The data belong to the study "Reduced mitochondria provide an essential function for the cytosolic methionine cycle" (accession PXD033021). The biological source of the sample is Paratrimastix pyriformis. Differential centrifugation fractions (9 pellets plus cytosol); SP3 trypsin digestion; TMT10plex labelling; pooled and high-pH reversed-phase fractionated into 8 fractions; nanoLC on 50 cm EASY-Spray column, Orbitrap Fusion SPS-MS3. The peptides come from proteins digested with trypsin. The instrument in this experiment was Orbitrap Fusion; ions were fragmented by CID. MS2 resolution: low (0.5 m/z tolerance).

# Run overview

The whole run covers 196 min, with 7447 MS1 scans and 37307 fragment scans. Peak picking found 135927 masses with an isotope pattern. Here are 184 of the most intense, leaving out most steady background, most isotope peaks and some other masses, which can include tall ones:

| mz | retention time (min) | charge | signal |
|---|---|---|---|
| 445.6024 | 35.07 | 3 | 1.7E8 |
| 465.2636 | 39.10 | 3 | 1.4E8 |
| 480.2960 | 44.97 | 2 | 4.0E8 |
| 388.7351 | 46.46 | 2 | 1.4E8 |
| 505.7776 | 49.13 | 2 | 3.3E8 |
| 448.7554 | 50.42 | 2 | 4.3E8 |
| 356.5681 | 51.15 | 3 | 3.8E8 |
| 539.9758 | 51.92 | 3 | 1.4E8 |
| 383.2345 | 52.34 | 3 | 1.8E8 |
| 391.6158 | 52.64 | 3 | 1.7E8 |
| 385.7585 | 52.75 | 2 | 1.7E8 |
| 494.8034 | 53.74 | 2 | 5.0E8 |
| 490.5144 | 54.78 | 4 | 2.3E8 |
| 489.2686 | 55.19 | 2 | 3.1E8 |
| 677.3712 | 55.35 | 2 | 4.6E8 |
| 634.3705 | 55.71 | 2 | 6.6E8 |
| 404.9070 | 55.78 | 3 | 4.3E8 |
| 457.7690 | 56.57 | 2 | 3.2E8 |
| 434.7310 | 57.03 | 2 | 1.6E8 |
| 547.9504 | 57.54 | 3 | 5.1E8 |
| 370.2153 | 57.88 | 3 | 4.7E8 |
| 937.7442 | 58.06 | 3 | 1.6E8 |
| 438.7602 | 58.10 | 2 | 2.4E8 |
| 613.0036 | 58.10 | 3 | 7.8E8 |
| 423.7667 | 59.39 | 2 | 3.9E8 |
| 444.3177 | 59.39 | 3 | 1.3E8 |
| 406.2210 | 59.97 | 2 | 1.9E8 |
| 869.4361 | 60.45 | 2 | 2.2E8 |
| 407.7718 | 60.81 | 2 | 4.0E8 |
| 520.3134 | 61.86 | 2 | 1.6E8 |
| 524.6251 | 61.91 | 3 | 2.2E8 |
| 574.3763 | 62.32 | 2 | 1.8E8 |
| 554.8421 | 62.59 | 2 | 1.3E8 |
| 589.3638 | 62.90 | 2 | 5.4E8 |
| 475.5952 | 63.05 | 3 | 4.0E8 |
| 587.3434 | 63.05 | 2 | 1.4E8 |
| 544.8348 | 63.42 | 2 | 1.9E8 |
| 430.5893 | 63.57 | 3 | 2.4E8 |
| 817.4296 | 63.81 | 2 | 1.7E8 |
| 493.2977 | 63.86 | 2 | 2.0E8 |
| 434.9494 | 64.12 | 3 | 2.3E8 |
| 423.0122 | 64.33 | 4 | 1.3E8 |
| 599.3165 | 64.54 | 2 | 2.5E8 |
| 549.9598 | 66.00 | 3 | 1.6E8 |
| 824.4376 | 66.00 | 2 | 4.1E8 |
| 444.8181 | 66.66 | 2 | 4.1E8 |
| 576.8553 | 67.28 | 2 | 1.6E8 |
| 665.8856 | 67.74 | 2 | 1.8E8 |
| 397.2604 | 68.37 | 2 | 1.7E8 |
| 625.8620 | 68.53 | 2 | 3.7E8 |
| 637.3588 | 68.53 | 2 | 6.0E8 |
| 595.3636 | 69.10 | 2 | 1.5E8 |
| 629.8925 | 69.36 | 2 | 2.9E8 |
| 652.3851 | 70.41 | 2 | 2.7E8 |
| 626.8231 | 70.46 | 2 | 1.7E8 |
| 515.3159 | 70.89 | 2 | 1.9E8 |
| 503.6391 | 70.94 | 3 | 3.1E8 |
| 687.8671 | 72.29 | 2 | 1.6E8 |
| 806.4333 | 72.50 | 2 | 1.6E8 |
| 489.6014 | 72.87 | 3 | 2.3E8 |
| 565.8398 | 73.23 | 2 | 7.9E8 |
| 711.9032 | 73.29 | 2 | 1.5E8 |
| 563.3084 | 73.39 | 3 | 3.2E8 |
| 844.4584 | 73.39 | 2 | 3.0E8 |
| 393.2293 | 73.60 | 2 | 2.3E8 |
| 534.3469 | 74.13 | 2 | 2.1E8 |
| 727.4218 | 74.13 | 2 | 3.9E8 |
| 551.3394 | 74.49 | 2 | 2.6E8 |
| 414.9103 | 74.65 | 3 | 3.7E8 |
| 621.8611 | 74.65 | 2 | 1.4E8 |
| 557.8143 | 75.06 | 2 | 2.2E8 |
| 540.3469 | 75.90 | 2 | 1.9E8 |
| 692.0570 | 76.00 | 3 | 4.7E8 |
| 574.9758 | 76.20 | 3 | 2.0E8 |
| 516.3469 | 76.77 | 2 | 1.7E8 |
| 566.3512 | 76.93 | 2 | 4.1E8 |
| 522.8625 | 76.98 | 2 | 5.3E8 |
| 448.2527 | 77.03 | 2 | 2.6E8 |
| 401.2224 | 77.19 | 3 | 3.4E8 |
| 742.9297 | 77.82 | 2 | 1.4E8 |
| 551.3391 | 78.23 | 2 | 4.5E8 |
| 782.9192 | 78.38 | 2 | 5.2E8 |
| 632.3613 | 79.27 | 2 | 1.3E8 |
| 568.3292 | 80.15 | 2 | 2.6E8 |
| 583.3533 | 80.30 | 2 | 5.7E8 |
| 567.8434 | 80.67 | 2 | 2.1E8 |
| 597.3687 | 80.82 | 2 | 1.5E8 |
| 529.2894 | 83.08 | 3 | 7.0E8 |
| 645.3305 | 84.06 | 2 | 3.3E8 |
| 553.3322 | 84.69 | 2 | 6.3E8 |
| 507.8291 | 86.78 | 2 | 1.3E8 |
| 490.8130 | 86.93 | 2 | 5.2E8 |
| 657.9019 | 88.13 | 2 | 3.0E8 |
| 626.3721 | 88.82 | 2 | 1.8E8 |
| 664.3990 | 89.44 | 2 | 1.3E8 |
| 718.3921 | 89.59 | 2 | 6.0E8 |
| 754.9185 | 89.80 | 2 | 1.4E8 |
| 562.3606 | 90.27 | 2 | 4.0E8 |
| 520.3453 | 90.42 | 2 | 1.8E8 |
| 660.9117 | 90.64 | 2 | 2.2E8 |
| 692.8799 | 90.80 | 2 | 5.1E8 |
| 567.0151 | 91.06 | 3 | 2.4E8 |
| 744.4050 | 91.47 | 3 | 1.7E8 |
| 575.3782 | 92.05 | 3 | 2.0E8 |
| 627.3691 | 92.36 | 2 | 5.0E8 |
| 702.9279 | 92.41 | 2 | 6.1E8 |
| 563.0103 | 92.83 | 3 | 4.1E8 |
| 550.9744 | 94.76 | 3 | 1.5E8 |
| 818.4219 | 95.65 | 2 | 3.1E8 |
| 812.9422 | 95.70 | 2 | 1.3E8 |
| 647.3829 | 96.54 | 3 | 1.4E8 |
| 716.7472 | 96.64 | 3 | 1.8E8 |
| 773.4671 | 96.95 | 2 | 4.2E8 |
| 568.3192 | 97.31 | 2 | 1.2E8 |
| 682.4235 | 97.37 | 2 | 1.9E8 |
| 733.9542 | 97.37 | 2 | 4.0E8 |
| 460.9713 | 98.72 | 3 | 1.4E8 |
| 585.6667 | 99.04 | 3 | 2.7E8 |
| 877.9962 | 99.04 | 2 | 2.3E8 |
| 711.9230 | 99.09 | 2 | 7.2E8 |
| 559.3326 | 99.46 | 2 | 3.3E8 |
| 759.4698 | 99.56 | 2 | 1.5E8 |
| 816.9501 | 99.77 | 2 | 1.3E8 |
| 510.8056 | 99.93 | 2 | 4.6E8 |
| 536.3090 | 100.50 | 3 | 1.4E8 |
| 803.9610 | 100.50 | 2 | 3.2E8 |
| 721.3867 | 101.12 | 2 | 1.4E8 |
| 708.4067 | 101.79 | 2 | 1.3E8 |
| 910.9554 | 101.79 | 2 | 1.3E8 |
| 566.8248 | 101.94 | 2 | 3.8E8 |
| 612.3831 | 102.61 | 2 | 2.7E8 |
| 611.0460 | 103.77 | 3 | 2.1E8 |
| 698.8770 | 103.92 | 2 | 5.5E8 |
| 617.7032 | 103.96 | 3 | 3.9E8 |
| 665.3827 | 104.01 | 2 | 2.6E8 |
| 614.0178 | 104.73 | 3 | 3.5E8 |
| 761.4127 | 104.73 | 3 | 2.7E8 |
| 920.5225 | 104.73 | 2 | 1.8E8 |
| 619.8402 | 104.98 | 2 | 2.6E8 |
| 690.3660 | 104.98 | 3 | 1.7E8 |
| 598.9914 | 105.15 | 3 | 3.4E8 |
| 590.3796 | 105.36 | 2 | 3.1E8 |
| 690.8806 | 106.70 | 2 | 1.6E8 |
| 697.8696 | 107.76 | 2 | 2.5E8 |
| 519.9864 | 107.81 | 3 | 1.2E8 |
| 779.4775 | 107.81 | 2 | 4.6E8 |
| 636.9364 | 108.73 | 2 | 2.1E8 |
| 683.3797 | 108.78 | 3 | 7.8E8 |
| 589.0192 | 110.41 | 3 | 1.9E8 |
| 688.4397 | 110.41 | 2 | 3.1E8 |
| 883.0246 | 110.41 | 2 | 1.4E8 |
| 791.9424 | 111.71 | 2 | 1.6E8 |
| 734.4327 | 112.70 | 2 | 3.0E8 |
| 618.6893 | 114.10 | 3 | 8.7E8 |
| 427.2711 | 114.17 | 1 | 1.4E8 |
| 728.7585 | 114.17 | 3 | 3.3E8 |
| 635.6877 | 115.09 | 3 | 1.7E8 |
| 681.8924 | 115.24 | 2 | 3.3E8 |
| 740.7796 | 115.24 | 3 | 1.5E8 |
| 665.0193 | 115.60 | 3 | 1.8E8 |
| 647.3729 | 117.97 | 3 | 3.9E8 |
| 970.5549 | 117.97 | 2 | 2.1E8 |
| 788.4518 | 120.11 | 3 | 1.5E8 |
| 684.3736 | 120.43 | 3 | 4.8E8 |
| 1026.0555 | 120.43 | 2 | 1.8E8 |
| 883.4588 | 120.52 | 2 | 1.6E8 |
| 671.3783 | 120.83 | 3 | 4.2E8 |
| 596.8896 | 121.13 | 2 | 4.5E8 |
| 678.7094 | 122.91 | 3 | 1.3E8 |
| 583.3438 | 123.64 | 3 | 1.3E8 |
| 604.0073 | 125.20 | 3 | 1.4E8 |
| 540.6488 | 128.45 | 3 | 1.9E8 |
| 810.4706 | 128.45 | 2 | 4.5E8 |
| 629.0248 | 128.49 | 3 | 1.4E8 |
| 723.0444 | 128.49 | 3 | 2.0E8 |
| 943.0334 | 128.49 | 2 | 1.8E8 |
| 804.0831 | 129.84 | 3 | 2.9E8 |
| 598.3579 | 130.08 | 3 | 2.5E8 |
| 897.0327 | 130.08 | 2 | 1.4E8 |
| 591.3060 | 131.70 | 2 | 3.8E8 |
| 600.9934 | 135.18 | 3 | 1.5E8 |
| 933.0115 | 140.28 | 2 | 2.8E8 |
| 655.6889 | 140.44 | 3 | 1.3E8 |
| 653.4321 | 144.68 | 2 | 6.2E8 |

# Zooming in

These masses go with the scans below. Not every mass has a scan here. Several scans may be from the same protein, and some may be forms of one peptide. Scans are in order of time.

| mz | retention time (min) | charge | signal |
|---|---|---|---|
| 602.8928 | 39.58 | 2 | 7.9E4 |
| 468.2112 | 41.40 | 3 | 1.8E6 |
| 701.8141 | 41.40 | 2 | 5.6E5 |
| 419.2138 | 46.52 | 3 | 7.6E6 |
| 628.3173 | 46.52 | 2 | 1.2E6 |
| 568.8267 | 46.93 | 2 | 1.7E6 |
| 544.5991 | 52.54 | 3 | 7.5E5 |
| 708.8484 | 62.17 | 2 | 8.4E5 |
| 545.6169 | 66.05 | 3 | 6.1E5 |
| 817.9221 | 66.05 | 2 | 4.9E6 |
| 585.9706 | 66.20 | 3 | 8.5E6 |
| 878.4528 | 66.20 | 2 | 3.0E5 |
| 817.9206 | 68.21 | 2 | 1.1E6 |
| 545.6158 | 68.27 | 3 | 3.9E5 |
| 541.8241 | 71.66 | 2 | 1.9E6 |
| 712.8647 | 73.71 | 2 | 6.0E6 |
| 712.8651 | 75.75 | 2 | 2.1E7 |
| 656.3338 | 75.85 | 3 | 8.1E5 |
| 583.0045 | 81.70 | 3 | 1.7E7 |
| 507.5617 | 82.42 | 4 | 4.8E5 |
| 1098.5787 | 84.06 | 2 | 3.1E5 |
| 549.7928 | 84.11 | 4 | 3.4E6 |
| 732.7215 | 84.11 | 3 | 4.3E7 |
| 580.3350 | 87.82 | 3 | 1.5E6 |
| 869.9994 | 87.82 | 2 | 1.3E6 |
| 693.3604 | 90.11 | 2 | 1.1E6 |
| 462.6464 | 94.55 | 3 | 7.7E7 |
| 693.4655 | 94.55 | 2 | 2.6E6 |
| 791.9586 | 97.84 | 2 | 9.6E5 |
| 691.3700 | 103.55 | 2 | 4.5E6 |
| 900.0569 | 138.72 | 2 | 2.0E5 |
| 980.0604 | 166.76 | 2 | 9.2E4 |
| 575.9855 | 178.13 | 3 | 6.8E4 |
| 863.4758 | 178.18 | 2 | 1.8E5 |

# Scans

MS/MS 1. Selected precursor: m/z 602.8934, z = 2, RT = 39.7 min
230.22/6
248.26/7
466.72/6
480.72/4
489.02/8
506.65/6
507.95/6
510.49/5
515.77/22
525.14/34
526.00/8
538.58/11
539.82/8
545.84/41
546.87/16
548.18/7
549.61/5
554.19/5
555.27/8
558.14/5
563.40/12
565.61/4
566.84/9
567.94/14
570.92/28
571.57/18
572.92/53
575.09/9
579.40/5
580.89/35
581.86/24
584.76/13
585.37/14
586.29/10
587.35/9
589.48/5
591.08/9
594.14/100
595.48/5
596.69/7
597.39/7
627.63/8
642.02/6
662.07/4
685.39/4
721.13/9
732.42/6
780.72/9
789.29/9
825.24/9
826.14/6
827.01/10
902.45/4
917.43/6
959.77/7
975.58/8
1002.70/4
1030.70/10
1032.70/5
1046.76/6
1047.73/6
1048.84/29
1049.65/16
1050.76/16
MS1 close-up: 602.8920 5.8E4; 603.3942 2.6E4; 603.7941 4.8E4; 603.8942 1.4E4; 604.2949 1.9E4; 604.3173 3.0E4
Potential peptides: none found

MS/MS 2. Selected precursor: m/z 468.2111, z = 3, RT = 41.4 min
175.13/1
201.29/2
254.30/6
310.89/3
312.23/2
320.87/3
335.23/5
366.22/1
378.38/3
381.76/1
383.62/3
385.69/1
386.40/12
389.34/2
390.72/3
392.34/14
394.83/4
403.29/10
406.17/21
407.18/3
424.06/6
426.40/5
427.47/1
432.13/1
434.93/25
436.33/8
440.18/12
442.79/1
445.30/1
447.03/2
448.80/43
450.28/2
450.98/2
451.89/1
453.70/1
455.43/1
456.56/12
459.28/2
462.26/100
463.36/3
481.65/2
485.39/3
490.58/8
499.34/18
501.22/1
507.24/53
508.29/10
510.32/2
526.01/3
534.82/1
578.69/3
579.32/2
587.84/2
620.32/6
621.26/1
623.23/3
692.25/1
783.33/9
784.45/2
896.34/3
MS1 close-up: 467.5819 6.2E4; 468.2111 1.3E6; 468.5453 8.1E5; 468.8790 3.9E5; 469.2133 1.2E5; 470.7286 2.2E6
Potential peptides:
* DIHEQC[Carbamidomethyl]LTAC[Carbamidomethyl]R (very high)
What each peak is:
ion	m/z
y_4^2	254.30
y_5^2	310.89
y_2	335.23
y_6^2	390.72
b_6^2	392.34
y_3	406.17
y_3 isotope	407.18
b_7-NH3^2 or b_7-H2O^2	440.18
b_7^2	448.80
parent-H2O^3	462.26
b_8-H2O^2 or b_8-NH3^2	490.58
b_8^2	499.34
y_4	507.24
y_4 isotope	508.29
y_9^2	587.84
y_5	620.32
y_5 isotope	621.26
b_5	623.23
b_6	783.33
b_6 isotope	784.45
b_7	896.34

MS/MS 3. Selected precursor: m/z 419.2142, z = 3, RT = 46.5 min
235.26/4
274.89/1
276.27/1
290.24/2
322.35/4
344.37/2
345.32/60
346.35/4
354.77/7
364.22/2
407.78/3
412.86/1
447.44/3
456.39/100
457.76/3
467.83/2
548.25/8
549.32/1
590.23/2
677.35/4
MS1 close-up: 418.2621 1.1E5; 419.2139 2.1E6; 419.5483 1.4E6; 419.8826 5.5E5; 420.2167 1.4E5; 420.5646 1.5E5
Potential peptides:
* [TMT6plex]-DPHQ[Deamidated]PEFR (very high)
What each peak is:
ion	m/z
b_3^2	290.24
y_2	322.35
b_1	345.32
b_4^2	354.77
y_6^2	407.78
y_7-H2O^2	447.44
y_7^2	456.39
b_6^2	467.83
y_4	548.25
y_4 isotope	549.32
y_5	677.35

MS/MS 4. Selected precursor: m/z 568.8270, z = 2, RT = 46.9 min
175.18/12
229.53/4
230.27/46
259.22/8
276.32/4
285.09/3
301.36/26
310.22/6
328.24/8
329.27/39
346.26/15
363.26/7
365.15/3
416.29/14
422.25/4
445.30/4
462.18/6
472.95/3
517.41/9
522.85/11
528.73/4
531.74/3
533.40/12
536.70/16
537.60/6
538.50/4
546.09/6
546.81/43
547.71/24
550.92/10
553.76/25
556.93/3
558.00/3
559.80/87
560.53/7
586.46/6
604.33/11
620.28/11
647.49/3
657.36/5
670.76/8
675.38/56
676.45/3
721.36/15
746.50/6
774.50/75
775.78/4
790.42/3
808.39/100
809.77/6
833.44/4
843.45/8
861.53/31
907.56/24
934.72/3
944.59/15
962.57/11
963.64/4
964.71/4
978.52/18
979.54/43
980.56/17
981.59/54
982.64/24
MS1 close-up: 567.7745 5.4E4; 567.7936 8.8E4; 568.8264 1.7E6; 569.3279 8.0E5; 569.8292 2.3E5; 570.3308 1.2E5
Potential peptides:
* [TMT6plex]-VSTSAVSTR (very high)
What each peak is:
ion	m/z
y_1	175.18
y_2-NH3	259.22
y_2	276.32
a_1	301.36
b_1	329.27
y_3-NH3	346.26
y_3	363.26
b_2	416.29
y_4-NH3	445.30
b_3	517.41
y_5	533.40
parent-H2O^2	559.80
b_4-H2O	586.46
b_4	604.33
y_6	620.28
a_5	647.49
b_5-H2O	657.36
b_5	675.38
b_5 isotope	676.45
y_7	721.36
a_6	746.50
b_6	774.50
y_8-H2O	790.42
y_8	808.39
b_7-H2O	843.45
b_7	861.53
b_8-H2O	944.59
b_8	962.57
b_8 isotope	963.64

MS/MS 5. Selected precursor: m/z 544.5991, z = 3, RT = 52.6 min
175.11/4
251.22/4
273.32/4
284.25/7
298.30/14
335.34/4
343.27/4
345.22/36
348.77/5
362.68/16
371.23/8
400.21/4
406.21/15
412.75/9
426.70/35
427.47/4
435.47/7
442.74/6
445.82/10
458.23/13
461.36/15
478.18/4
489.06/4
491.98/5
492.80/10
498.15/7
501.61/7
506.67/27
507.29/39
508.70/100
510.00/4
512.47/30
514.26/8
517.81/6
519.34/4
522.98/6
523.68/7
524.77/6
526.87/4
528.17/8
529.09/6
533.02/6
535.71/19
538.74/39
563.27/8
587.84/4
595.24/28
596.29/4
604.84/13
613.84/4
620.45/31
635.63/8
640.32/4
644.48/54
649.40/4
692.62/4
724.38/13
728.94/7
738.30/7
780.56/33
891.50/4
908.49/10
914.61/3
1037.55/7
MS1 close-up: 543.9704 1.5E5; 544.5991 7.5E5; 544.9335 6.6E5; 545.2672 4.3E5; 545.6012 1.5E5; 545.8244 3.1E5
Relative to scan 2, this peptide measures about 229.16 Da heavier. Shared peaks include scan 2's y_2, y_3, y_4, y_5 and y_9^2. Moved by the same mass, divided by the ion's charge: scan 2's b_6^2 to 506.67, b_7^2 to 563.27, b_8^2 to 613.84.
Potential peptides:
* [TMT6plex]-DIHEQC[Carbamidomethyl]LTAC[Carbamidomethyl]R (very high)
What each peak is:
ion	m/z
y_1	175.11
b_3^2	298.30
y_2	335.34
b_1	345.22
b_4^2	362.68
y_3	406.21
b_5^2	426.70
y_7-H2O^2	445.82
b_2	458.23
b_6^2	506.67
y_4	507.29
y_8^2	519.34
parent-H2O^3	538.74
b_7^2	563.27
y_9^2	587.84
b_3	595.24
b_3 isotope	596.29
b_8-H2O^2	604.84
b_8^2	613.84
y_5	620.45
y_10^2	644.48
b_9^2	649.40
b_4	724.38
y_6	780.56
y_7	908.49
y_8	1037.55

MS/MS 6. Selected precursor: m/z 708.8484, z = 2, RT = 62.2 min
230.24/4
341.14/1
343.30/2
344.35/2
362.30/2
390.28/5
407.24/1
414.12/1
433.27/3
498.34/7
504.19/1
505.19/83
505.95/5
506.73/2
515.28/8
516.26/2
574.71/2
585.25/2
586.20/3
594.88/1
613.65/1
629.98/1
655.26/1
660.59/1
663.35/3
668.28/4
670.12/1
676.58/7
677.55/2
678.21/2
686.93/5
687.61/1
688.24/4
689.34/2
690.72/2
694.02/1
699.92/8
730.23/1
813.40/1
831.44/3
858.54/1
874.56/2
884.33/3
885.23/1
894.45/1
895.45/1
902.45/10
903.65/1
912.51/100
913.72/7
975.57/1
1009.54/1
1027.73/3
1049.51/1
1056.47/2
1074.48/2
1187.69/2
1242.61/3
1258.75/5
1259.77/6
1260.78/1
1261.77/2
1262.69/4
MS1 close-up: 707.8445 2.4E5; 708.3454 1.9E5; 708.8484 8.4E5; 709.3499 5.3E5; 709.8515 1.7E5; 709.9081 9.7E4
Potential peptides:
* [TMT6plex]-C[Carbamidomethyl]DPQTAPGWR (very high)
What each peak is:
ion	m/z
y_2-H2O	343.30
a_1	362.30
b_1	390.28
y_4-NH3	498.34
b_2	505.19
y_4	515.28
y_4 isotope	516.26
b_3-NH3	585.25
y_5	586.20
parent-H2O^2	699.92
b_5	831.44
b_6-H2O	884.33
b_6-H2O isotope	885.23
b_6	902.45
y_8	912.51
b_9	1242.61

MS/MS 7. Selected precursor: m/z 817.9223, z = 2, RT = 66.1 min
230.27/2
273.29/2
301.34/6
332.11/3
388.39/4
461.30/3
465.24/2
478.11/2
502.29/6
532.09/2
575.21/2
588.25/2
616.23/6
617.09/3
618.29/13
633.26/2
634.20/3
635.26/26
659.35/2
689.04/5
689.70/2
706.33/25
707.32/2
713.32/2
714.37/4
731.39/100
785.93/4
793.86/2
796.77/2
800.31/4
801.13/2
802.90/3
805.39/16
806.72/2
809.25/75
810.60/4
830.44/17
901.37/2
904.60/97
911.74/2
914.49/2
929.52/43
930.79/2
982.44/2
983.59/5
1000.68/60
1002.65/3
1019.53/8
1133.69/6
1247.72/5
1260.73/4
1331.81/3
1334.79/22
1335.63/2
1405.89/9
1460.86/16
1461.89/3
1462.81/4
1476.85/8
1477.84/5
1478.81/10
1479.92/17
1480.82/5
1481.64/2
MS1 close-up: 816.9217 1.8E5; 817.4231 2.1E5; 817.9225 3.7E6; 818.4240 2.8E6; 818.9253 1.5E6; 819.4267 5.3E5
Potential peptides:
* [TMT6plex]-ASNNDVVAPYAQ[Deamidated]R (very high)
What each peak is:
ion	m/z
a_1	273.29
b_1	301.34
b_2	388.39
b_3	502.29
a_4	588.25
b_4	616.23
b_4 isotope	617.09
y_5-NH3	618.29
y_5	635.26
y_6	706.33
y_6 isotope	707.32
b_5-NH3	714.37
b_5	731.39
y_7	805.39
parent-H2O^2	809.25
b_6	830.44
y_8	904.60
b_7	929.52
b_8-NH3	983.59
b_8	1000.68
y_9-NH3	1002.65
y_9	1019.53
y_10	1133.69
y_11	1247.72
b_10	1260.73
b_11	1331.81
y_12	1334.79
y_12 isotope	1335.63
b_12	1460.86
b_12 isotope	1461.89

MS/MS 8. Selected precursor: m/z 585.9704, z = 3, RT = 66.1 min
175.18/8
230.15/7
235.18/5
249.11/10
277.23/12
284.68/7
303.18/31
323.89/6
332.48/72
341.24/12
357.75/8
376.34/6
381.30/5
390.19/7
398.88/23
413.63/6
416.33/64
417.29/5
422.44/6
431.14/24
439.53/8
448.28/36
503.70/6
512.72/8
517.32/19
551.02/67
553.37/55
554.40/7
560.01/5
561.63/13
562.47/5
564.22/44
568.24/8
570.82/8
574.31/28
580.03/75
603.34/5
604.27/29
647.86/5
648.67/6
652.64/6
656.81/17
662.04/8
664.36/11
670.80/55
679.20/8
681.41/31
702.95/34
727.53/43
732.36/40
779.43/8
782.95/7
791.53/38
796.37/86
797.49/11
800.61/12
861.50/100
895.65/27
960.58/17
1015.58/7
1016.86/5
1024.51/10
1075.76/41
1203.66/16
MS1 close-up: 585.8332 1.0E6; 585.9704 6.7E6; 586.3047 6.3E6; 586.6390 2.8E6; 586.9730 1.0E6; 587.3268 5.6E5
Potential peptides:
* [TMT6plex]-WTSQEVDQHLQR (very high)
What each peak is:
ion	m/z
y_1	175.18
y_4^2	277.23
y_2	303.18
y_5^2	341.24
y_6^2	398.88
y_3 or b_1	416.33
y_7^2	448.28
y_8^2	512.72
b_2	517.32
y_4	553.37
y_4 isotope	554.40
parent-H2O^3	580.03
b_3	604.27
b_9-H2O^2 or y_11-H2O^2	662.04
y_5-NH3	664.36
y_11^2 or b_9^2	670.80
y_5	681.41
b_10^2	727.53
b_4	732.36
y_6-NH3	779.43
b_11^2	791.53
y_6	796.37
y_6 isotope	797.49
b_5	861.50
y_7	895.65
b_6	960.58
y_8	1024.51
b_8	1203.66

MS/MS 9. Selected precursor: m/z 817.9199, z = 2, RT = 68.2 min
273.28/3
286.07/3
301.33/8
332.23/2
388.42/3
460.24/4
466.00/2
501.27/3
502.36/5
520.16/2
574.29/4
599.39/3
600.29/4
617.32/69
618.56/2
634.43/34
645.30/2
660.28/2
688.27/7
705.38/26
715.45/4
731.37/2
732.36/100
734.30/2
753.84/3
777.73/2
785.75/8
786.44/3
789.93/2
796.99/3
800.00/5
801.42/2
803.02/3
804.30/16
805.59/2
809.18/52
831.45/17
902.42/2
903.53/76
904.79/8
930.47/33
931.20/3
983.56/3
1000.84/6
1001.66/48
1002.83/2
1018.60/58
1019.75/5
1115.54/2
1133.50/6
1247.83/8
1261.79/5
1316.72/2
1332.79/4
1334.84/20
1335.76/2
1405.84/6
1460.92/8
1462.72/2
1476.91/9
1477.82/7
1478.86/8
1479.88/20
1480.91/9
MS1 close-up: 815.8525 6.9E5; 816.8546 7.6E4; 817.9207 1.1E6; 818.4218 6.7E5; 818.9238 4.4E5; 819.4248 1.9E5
Same precursor as scan 7, but 2 min later. A modification may sit on another residue here, which would move the fragments between the two sites. The peaks in common include scan 7's b_1, b_2, b_3, b_12, y_10, y_11 and y_12.
Potential peptides:
* [TMT6plex]-ASNN[Deamidated]DVVAPYAQR (very high)
What each peak is:
ion	m/z
a_1	273.28
b_1	301.33
b_2	388.42
b_3	502.36
b_4-H2O	599.39
b_4-NH3	600.29
b_4	617.32
y_5	634.43
y_6	705.38
b_5-NH3	715.45
b_5	732.36
y_7-H2O	786.44
y_7	804.30
parent-H2O^2	809.18
b_6	831.45
y_8	903.53
b_7	930.47
b_8-H2O	983.56
b_8	1001.66
b_8 isotope	1002.83
y_9	1018.60
y_9 isotope	1019.75
y_10-H2O	1115.54
y_10	1133.50
y_11	1247.83
b_10	1261.79
y_12-H2O	1316.72
b_11	1332.79
y_12	1334.84
y_12 isotope	1335.76
b_12	1460.92

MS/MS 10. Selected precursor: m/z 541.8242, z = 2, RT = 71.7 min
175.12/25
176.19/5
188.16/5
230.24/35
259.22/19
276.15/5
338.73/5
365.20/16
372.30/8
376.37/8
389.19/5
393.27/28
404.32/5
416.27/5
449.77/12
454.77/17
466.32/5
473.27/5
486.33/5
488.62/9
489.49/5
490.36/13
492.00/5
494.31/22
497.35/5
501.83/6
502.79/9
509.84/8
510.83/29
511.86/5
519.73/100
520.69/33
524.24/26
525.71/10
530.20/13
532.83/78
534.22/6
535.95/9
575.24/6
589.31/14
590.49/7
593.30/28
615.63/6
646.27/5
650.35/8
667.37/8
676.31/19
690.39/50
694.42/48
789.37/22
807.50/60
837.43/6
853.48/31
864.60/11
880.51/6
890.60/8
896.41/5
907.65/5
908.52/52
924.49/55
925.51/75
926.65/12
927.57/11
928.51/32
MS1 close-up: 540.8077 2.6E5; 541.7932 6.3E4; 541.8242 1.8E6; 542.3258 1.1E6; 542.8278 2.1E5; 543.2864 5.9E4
Potential peptides:
* [TMT6plex]-YTVTLTR (very high)
What each peak is:
ion	m/z
y_1	175.12
y_2-NH3	259.22
y_2	276.15
a_1	365.20
y_3-NH3	372.30
y_3	389.19
b_1	393.27
a_2	466.32
y_4-NH3	473.27
y_4	490.36
b_2	494.31
parent-H2O^2	532.83
y_5	589.31
b_3	593.30
b_4-H2O	676.31
y_6	690.39
b_4	694.42
b_5-H2O	789.37
b_5	807.50
a_6	880.51
b_6-H2O	890.60
b_6	908.52

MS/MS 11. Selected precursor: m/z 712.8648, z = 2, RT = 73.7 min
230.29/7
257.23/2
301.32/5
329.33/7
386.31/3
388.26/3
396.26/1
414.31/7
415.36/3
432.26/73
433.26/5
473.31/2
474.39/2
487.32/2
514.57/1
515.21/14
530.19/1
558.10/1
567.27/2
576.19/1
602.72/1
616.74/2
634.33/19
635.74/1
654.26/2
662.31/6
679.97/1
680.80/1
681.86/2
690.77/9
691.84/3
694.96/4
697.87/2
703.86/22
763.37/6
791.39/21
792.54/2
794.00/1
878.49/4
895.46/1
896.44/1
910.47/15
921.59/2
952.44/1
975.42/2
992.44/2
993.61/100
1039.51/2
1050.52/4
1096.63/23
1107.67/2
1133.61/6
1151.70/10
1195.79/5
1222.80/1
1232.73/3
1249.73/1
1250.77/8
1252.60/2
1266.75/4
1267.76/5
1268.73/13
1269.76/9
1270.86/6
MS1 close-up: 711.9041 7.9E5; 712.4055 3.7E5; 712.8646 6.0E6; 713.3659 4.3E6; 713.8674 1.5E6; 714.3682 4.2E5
Potential peptides:
* [TMT6plex]-VGEFESN[Deamidated]GTVR (very high)
What each peak is:
ion	m/z
y_2-NH3	257.23
a_1	301.32
b_1	329.33
b_2	386.31
y_4-H2O	414.31
y_4	432.26
y_4 isotope	433.26
a_3	487.32
b_3	515.21
y_6	634.33
b_4	662.31
parent-H2O^2	703.86
y_7	763.37
b_5	791.39
b_5 isotope	792.54
b_6	878.49
y_8	910.47
b_7-H2O	975.42
b_7	993.61
y_9	1039.51
b_8	1050.52
y_10	1096.63
b_9-H2O	1133.61
b_9	1151.70
b_10-H2O	1232.73
b_10	1250.77

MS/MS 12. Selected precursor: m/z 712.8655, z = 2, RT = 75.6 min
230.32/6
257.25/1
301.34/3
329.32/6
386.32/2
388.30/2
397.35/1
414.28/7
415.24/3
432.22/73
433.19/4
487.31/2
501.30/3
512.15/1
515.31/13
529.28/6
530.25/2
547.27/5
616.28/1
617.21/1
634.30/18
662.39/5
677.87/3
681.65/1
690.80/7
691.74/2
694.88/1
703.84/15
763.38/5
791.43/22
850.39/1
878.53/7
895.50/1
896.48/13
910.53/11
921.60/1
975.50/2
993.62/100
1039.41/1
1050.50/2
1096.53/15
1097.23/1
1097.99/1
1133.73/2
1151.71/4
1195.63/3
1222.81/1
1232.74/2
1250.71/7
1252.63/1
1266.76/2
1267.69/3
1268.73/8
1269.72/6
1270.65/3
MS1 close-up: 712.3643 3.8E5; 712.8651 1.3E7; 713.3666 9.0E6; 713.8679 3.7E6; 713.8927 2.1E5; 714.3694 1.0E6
The same precursor as scan 11, but 2 min later. Shared peaks include scan 11's b_8, b_9, b_10, y_4, y_6, y_7, y_8 and y_10.
Potential peptides:
* [TMT6plex]-VGEFESN[Deamidated]GTVR (very high)
What each peak is:
ion	m/z
a_1	301.34
b_1	329.32
b_2	386.32
y_4-H2O	414.28
y_4	432.22
y_4 isotope	433.19
a_3	487.31
b_3	515.31
y_5-H2O	529.28
y_5	547.27
y_6	634.30
b_4	662.39
parent-H2O^2	703.84
y_7	763.38
b_5	791.43
b_6	878.53
y_8	910.53
b_7	993.62
b_8	1050.50
y_10	1096.53
b_9-H2O	1133.73
b_9	1151.71
b_10	1250.71

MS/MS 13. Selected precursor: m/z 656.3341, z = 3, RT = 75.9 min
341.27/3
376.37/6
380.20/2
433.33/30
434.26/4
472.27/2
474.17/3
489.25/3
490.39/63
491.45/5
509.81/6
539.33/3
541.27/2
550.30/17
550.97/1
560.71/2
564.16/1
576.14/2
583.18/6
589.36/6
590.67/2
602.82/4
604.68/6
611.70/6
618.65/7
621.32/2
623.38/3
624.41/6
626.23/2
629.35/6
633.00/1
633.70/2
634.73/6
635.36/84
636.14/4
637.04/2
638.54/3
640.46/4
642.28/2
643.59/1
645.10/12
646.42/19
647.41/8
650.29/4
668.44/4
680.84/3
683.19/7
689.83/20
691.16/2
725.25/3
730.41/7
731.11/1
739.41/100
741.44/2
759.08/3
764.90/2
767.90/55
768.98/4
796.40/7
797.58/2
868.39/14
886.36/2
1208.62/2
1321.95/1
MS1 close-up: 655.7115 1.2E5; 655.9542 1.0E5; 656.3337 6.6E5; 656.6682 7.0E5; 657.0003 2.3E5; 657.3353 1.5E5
Potential peptides:
* HIGADC[Carbamidomethyl]DVPAGDIGVGGK[TMT6plex] (high)
What each peak is:
ion	m/z
y_1	376.37
y_2	433.33
y_2 isotope	434.26
y_3	490.39
y_3 isotope	491.45
b_10-H2O^2	509.81
y_10^2	550.30
y_4	589.36
y_5	646.42
y_5 isotope	647.41
b_14-H2O^2	680.84
b_14^2	689.83
b_15-H2O^2	730.41
b_15^2	739.41
b_16^2	767.90
b_17^2	796.40
b_8	868.39
b_12	1208.62

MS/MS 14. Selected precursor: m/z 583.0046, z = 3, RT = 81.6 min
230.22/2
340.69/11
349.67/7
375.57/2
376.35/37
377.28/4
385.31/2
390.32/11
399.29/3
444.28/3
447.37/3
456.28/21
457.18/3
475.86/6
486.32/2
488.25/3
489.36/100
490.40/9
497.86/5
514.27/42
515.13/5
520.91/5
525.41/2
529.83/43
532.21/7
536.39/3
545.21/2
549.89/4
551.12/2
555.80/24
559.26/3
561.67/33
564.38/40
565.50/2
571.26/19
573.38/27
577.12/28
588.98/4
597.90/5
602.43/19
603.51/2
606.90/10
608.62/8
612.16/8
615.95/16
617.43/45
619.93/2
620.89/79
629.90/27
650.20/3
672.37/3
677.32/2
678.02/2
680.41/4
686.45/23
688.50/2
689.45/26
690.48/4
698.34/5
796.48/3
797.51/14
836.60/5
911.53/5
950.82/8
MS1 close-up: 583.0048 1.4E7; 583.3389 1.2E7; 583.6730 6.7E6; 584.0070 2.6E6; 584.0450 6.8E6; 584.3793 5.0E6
Potential peptides:
* [TMT6plex]-FHPSVNM[Oxidation]SIIK[TMT6plex] (very high)
What each peak is:
ion	m/z
b_4^2	349.67
y_1	376.35
b_5-H2O^2	390.32
b_5^2	399.29
b_6^2	456.28
y_6^2	475.86
a_2	486.32
y_2	489.36
y_2 isotope	490.40
b_2	514.27
b_2 isotope	515.13
y_7^2	525.41
b_7^2	529.83
b_8-H2O^2	564.38
b_8^2	573.38
parent-H2O^3	577.12
y_3	602.43
y_3 isotope	603.51
y_9^2	617.43
b_9-H2O^2	620.89
b_9^2	629.90
b_4-H2O	680.41
y_4	689.45
y_4 isotope	690.48
b_4	698.34
b_5	797.51
y_5	836.60
b_6	911.53

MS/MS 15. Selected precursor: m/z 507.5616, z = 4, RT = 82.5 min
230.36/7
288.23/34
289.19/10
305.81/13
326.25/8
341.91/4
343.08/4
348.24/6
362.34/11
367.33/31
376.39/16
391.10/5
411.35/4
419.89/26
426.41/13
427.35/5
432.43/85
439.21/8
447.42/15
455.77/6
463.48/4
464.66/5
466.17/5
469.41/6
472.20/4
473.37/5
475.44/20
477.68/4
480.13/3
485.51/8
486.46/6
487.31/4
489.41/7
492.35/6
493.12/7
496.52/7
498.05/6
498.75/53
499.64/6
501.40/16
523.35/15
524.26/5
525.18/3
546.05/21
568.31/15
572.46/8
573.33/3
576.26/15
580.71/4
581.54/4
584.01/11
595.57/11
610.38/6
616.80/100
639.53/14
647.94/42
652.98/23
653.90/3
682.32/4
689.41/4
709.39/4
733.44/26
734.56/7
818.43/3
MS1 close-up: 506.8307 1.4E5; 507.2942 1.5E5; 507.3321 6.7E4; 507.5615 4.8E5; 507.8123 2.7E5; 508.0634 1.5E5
Potential peptides:
* [TMT6plex]-HENIDVK[TMT6plex]PIFK[TMT6plex] (very high)
What each peak is:
ion	m/z
b_3^2	305.81
b_4^2	362.34
b_1	367.33
y_1	376.39
b_5^2	419.89
b_7^3	432.43
b_6^2	469.41
y_2	523.35
y_2 isotope	524.26
y_5^2	546.05
y_6^2	595.57
b_3	610.38
b_7^2	647.94
y_7^2	652.98
y_4	733.44
y_4 isotope	734.56

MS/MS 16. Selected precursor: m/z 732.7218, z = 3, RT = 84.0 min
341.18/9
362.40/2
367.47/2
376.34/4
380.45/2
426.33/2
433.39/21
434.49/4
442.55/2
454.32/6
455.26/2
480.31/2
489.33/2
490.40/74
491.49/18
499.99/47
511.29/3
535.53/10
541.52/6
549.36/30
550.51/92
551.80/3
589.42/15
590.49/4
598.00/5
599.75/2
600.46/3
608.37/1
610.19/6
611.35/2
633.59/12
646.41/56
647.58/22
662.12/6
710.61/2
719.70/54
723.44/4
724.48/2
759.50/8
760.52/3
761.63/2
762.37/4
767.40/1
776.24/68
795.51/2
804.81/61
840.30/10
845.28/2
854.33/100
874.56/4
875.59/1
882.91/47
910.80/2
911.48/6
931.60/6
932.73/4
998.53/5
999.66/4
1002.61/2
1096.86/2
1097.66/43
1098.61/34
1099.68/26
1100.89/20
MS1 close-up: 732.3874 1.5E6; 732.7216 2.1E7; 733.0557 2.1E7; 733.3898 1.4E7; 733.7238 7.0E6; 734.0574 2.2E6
Compared with scan 13, the neutral mass is about 229.16 Da heavier. Shared peaks include that scan's y_1, y_2, y_3, y_4, y_5 and y_10^2. Moved by the same mass, divided by the ion's charge: scan 13's b_8 to 1097.66, b_14^2 to 804.81, b_15^2 to 854.33, b_16^2 to 882.91.
Potential peptides:
* [TMT6plex]-HIGADC[Carbamidomethyl]DVPAGDIGVGGK[TMT6plex] (very high)
What each peak is:
ion	m/z
b_5^2	362.40
y_1	376.34
y_6^2	380.45
y_2	433.39
y_2 isotope	434.49
b_2	480.31
y_3	490.40
y_3 isotope	491.49
b_7^2	499.99
b_8^2	549.36
y_10^2	550.51
y_4	589.42
b_9^2	598.00
b_4	608.37
b_10^2	633.59
y_5	646.41
y_5 isotope	647.58
b_12^2	719.70
b_5	723.44
b_5 isotope	724.48
y_6	759.50
y_6 isotope	760.52
b_13^2	776.24
b_14^2	804.81
b_15^2	854.33
y_7	874.56
y_7 isotope	875.59
b_16^2	882.91
y_8	931.60
y_8 isotope	932.73
b_7	998.53
y_9	1002.61
b_8	1097.66
b_8 isotope	1098.61

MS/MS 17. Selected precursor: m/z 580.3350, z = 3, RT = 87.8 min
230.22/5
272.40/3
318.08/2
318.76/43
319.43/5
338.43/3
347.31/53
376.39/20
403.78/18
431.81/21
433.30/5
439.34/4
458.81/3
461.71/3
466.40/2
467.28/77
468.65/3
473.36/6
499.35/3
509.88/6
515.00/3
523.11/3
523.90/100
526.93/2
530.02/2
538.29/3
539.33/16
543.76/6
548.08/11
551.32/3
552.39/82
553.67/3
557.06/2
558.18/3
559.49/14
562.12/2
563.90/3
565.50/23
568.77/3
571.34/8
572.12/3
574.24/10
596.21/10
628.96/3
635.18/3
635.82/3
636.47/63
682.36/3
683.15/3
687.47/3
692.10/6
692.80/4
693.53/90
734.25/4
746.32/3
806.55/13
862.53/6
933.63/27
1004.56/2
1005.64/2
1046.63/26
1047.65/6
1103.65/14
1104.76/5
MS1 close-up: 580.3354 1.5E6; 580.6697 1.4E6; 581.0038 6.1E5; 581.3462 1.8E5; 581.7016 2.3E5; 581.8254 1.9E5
Potential peptides:
* [TMT6plex]-VQYNQAIGPYK[TMT6plex] (very high)
What each peak is:
ion	m/z
y_3^2	318.76
y_4^2	347.31
y_1	376.39
y_5^2	403.78
b_5^2	431.81
b_6^2	467.28
b_7^2	523.90
y_2	539.33
b_8^2	552.39
y_3	636.47
y_4	693.53
y_5	806.55
b_5	862.53
b_6	933.63
b_7	1046.63
b_7 isotope	1047.65
b_8	1103.65
b_8 isotope	1104.76

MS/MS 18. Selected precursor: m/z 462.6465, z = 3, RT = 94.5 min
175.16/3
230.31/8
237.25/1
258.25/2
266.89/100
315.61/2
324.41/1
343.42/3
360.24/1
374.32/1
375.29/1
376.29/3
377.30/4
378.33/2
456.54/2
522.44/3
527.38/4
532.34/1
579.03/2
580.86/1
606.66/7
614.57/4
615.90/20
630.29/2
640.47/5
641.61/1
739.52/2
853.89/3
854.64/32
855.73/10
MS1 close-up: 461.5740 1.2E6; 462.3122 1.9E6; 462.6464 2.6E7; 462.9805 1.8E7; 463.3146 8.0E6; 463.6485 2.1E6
Potential peptides:
* [TMT6plex]-ILAIVDK[TMT6plex]R (very high)
What each peak is:
ion	m/z
y_1	175.16
y_2^2	266.89
b_1	343.42
y_7^2	522.44
b_3	527.38
b_7^2	606.66
b_4	640.47
b_4 isotope	641.61
b_6	854.64
b_6 isotope	855.73

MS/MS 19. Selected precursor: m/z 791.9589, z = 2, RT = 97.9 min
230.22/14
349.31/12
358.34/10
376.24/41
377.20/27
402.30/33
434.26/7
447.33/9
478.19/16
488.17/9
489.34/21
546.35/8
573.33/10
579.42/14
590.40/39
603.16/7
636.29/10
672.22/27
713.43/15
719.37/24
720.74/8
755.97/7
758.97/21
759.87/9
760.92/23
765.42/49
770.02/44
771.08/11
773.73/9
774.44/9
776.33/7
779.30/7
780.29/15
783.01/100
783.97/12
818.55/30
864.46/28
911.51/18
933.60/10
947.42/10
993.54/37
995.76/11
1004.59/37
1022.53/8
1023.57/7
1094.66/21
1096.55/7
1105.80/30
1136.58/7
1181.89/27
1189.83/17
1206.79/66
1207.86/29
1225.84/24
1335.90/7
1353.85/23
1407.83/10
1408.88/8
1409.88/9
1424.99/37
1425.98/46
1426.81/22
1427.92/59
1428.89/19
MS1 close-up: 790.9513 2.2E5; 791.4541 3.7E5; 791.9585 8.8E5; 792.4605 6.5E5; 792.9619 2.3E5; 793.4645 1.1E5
Potential peptides:
* [TMT6plex]-FTTGEVETLK[TMT6plex] (very high)
What each peak is:
ion	m/z
a_1	349.31
y_1-H2O	358.34
y_1	376.24
b_2	478.19
y_2	489.34
y_3-NH3	573.33
b_3	579.42
y_3	590.40
b_4	636.29
y_4	719.37
b_5	765.42
parent-H2O^2	783.01
y_5	818.55
b_6	864.46
y_6	947.42
b_7	993.54
y_7	1004.59
b_8	1094.66
y_8	1105.80
y_9	1206.79
y_9 isotope	1207.86

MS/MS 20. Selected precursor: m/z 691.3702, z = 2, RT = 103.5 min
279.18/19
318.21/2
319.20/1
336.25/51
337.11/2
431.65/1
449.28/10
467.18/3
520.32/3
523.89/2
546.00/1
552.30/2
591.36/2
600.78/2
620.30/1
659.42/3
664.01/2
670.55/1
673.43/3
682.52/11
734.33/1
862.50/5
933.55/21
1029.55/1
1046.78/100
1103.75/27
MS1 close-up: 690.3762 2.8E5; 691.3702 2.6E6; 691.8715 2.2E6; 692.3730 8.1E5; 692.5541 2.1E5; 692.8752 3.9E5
Against scan 17, this peptide measures about 357.26 Da lighter. The peaks in common include scan 17's b_5, b_6, b_7 and b_8. Moved by the same mass: that scan's y_3 to 279.18 (y_2 here), y_4 to 336.25 (y_3 here), y_5 to 449.28 (y_4 here).
Potential peptides:
* [TMT6plex]-VQYNQAIGPY (very high)
What each peak is:
ion	m/z
y_2	279.18
y_3-H2O	318.21
y_3	336.25
y_4	449.28
y_5	520.32
parent-H2O^2	682.52
b_5	862.50
b_6	933.55
b_7	1046.78
b_8	1103.75

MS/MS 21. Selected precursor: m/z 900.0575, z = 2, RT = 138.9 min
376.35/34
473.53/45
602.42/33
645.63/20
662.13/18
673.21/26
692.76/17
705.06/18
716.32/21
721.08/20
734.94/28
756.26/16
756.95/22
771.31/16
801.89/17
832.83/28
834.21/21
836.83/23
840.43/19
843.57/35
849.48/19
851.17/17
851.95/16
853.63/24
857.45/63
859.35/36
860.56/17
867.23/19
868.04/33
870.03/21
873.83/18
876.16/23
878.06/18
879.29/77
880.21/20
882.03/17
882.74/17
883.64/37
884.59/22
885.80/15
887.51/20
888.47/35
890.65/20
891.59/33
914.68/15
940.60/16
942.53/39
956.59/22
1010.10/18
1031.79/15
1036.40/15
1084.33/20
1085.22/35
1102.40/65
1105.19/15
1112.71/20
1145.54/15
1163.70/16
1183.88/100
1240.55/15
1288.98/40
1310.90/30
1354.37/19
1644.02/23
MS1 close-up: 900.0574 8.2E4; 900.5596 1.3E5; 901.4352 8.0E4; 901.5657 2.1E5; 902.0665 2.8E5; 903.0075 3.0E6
Potential peptides:
* [TMT6plex]-EENAALVQILLK[TMT6plex] (very high)
What each peak is:
ion	m/z
y_1	376.35
y_3 or b_3	602.42
b_4	673.21
a_5	716.32
y_11^2	721.08
b_6-NH3	840.43
y_5	843.57
b_6	857.45
y_6	942.53
b_7	956.59
b_10	1310.90

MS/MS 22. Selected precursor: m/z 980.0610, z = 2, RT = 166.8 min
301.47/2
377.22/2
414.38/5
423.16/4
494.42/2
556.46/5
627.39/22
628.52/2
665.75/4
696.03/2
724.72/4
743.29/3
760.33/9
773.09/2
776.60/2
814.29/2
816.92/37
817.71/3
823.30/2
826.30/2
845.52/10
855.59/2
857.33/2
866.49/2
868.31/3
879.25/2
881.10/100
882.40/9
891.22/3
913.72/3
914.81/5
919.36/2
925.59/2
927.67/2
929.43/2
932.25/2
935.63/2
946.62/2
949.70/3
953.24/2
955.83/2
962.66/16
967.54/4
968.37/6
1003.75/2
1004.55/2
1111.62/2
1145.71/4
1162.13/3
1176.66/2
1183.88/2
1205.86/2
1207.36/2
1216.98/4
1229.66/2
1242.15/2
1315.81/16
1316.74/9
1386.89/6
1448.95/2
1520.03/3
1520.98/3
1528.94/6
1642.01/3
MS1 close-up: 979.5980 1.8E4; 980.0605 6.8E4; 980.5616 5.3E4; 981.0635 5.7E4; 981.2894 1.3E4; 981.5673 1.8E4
Potential peptides: not identified

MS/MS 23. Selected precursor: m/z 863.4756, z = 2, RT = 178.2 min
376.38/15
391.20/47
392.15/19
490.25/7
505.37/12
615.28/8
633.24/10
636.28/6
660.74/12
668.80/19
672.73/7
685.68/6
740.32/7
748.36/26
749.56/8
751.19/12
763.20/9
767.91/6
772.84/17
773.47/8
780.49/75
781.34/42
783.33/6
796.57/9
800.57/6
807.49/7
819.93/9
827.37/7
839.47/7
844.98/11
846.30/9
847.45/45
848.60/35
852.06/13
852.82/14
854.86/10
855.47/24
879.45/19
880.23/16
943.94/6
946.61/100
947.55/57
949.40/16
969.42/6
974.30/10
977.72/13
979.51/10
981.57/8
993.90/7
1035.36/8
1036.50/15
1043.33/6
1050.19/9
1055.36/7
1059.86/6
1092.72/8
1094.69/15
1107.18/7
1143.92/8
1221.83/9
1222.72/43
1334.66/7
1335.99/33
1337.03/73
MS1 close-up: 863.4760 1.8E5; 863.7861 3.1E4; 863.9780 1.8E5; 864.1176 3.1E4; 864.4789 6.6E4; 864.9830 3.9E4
Potential peptides:
* [TMT6plex]-EYLLVVFQNPQF (very high)
What each peak is:
ion	m/z
y_3	391.20
y_4	505.37
y_5-H2O	615.28
y_5	633.24
b_4	748.36
b_4 isotope	749.56
y_6	780.49
y_6 isotope	781.34
b_5	847.45
y_7	879.45
b_6	946.61
b_6 isotope	947.55
b_8	1221.83
b_9	1335.99

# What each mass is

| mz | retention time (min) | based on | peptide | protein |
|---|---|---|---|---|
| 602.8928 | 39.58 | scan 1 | unknown | - |
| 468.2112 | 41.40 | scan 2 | DIHEQC[Carbamidomethyl]LTAC[Carbamidomethyl]R | a variant or close relative of Glutamate dehydrogenase (A0ABQ8UHX7) |
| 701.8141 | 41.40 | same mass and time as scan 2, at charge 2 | DIHEQC[Carbamidomethyl]LTAC[Carbamidomethyl]R | a variant or close relative of Glutamate dehydrogenase (A0ABQ8UHX7) |
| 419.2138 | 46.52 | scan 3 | [TMT6plex]-DPHQ[Deamidated]PEFR | Glutamate dehydrogenase (A0ABQ8UHX7) |
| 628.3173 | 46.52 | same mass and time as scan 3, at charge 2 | [TMT6plex]-DPHQ[Deamidated]PEFR | Glutamate dehydrogenase (A0ABQ8UHX7) |
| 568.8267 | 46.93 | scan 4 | [TMT6plex]-VSTSAVSTR | Intraflagellar transport protein 52 (A0ABQ8UAJ7) |
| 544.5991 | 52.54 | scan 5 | [TMT6plex]-DIHEQC[Carbamidomethyl]LTAC[Carbamidomethyl]R | a variant or close relative of Glutamate dehydrogenase (A0ABQ8UHX7) |
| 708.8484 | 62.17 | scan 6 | [TMT6plex]-C[Carbamidomethyl]DPQTAPGWR | Fibronectin type-III domain-containing protein (A0ABQ8UGD9) |
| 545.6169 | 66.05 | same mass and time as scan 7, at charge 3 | [TMT6plex]-ASNNDVVAPYAQ[Deamidated]R | a variant or close relative of Glutamate dehydrogenase (A0ABQ8UHX7) |
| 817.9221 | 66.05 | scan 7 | [TMT6plex]-ASNNDVVAPYAQ[Deamidated]R | a variant or close relative of Glutamate dehydrogenase (A0ABQ8UHX7) |
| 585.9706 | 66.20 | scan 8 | [TMT6plex]-WTSQEVDQHLQR | a variant or close relative of Glutamate dehydrogenase (A0ABQ8UHX7) |
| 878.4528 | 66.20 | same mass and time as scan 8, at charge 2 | [TMT6plex]-WTSQEVDQHLQR | a variant or close relative of Glutamate dehydrogenase (A0ABQ8UHX7) |
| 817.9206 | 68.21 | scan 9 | [TMT6plex]-ASNN[Deamidated]DVVAPYAQR | a variant or close relative of Glutamate dehydrogenase (A0ABQ8UHX7) |
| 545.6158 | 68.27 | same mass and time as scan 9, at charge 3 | [TMT6plex]-ASNN[Deamidated]DVVAPYAQR | a variant or close relative of Glutamate dehydrogenase (A0ABQ8UHX7) |
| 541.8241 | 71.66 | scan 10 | [TMT6plex]-YTVTLTR | Fibronectin type-III domain-containing protein (A0ABQ8UGD9) |
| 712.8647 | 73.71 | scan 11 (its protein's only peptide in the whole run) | [TMT6plex]-VGEFESN[Deamidated]GTVR | Polymer-forming cytoskeletal family protein (A0ABQ8UIC7) (rests on one peptide) |
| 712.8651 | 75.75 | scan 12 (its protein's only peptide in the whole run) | [TMT6plex]-VGEFESN[Deamidated]GTVR | Polymer-forming cytoskeletal family protein (A0ABQ8UIC7) (rests on one peptide) |
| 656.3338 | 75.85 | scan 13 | HIGADC[Carbamidomethyl]DVPAGDIGVGGK[TMT6plex] | a variant or close relative of Glutamate dehydrogenase (A0ABQ8UHX7) |
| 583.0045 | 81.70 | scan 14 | [TMT6plex]-FHPSVNM[Oxidation]SIIK[TMT6plex] | Glutamate dehydrogenase (A0ABQ8UHX7) |
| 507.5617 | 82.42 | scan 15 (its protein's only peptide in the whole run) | [TMT6plex]-HENIDVK[TMT6plex]PIFK[TMT6plex] | Elongator complex protein 3 (A0ABQ8UII1) (rests on one peptide) |
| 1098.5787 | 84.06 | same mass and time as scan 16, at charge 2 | [TMT6plex]-HIGADC[Carbamidomethyl]DVPAGDIGVGGK[TMT6plex] | a variant or close relative of Glutamate dehydrogenase (A0ABQ8UHX7) |
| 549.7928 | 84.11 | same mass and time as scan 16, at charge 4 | [TMT6plex]-HIGADC[Carbamidomethyl]DVPAGDIGVGGK[TMT6plex] | a variant or close relative of Glutamate dehydrogenase (A0ABQ8UHX7) |
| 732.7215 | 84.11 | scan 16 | [TMT6plex]-HIGADC[Carbamidomethyl]DVPAGDIGVGGK[TMT6plex] | a variant or close relative of Glutamate dehydrogenase (A0ABQ8UHX7) |
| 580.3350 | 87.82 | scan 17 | [TMT6plex]-VQYNQAIGPYK[TMT6plex] | Glutamate dehydrogenase (A0ABQ8UHX7) |
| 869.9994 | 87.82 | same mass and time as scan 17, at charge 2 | [TMT6plex]-VQYNQAIGPYK[TMT6plex] | Glutamate dehydrogenase (A0ABQ8UHX7) |
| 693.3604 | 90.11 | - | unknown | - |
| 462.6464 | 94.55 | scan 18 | [TMT6plex]-ILAIVDK[TMT6plex]R | a variant or close relative of Glutamate dehydrogenase (A0ABQ8UHX7) |
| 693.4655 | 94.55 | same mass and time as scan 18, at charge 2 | [TMT6plex]-ILAIVDK[TMT6plex]R | a variant or close relative of Glutamate dehydrogenase (A0ABQ8UHX7) |
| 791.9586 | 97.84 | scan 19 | [TMT6plex]-FTTGEVETLK[TMT6plex] | Intraflagellar transport protein 52 (A0ABQ8UAJ7) |
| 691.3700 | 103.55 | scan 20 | [TMT6plex]-VQYNQAIGPY | Glutamate dehydrogenase (A0ABQ8UHX7) |
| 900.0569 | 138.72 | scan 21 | [TMT6plex]-EENAALVQILLK[TMT6plex] | Intraflagellar transport protein 52 (A0ABQ8UAJ7) |
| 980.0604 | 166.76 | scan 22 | unknown | - |
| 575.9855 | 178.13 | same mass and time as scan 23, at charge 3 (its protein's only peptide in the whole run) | [TMT6plex]-EYLLVVFQNPQF | Dynein light chain roadblock (A0ABQ8URF1) (rests on one peptide) |
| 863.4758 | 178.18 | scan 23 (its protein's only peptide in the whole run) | [TMT6plex]-EYLLVVFQNPQF | Dynein light chain roadblock (A0ABQ8URF1) (rests on one peptide) |

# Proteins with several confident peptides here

- Scans 2, 3, 5, 7, 8, 9, 13, 14, 16, 17, 18 and 20: 9 peptides of Glutamate dehydrogenase (PAPYR_6291, A0ABQ8UHX7) or of its close relatives.
- Scans 4, 19 and 21: 3 peptides of Intraflagellar transport protein 52 (PAPYR_10956, A0ABQ8UAJ7). These scans cover residues 77-86, 160-168 and 247-258 of its 365 residues.
- Scans 6 and 10: 2 peptides of Fibronectin type-III domain-containing protein (PAPYR_7668, A0ABQ8UGD9). These scans cover residues 423-429 and 887-896 of its 1288 residues.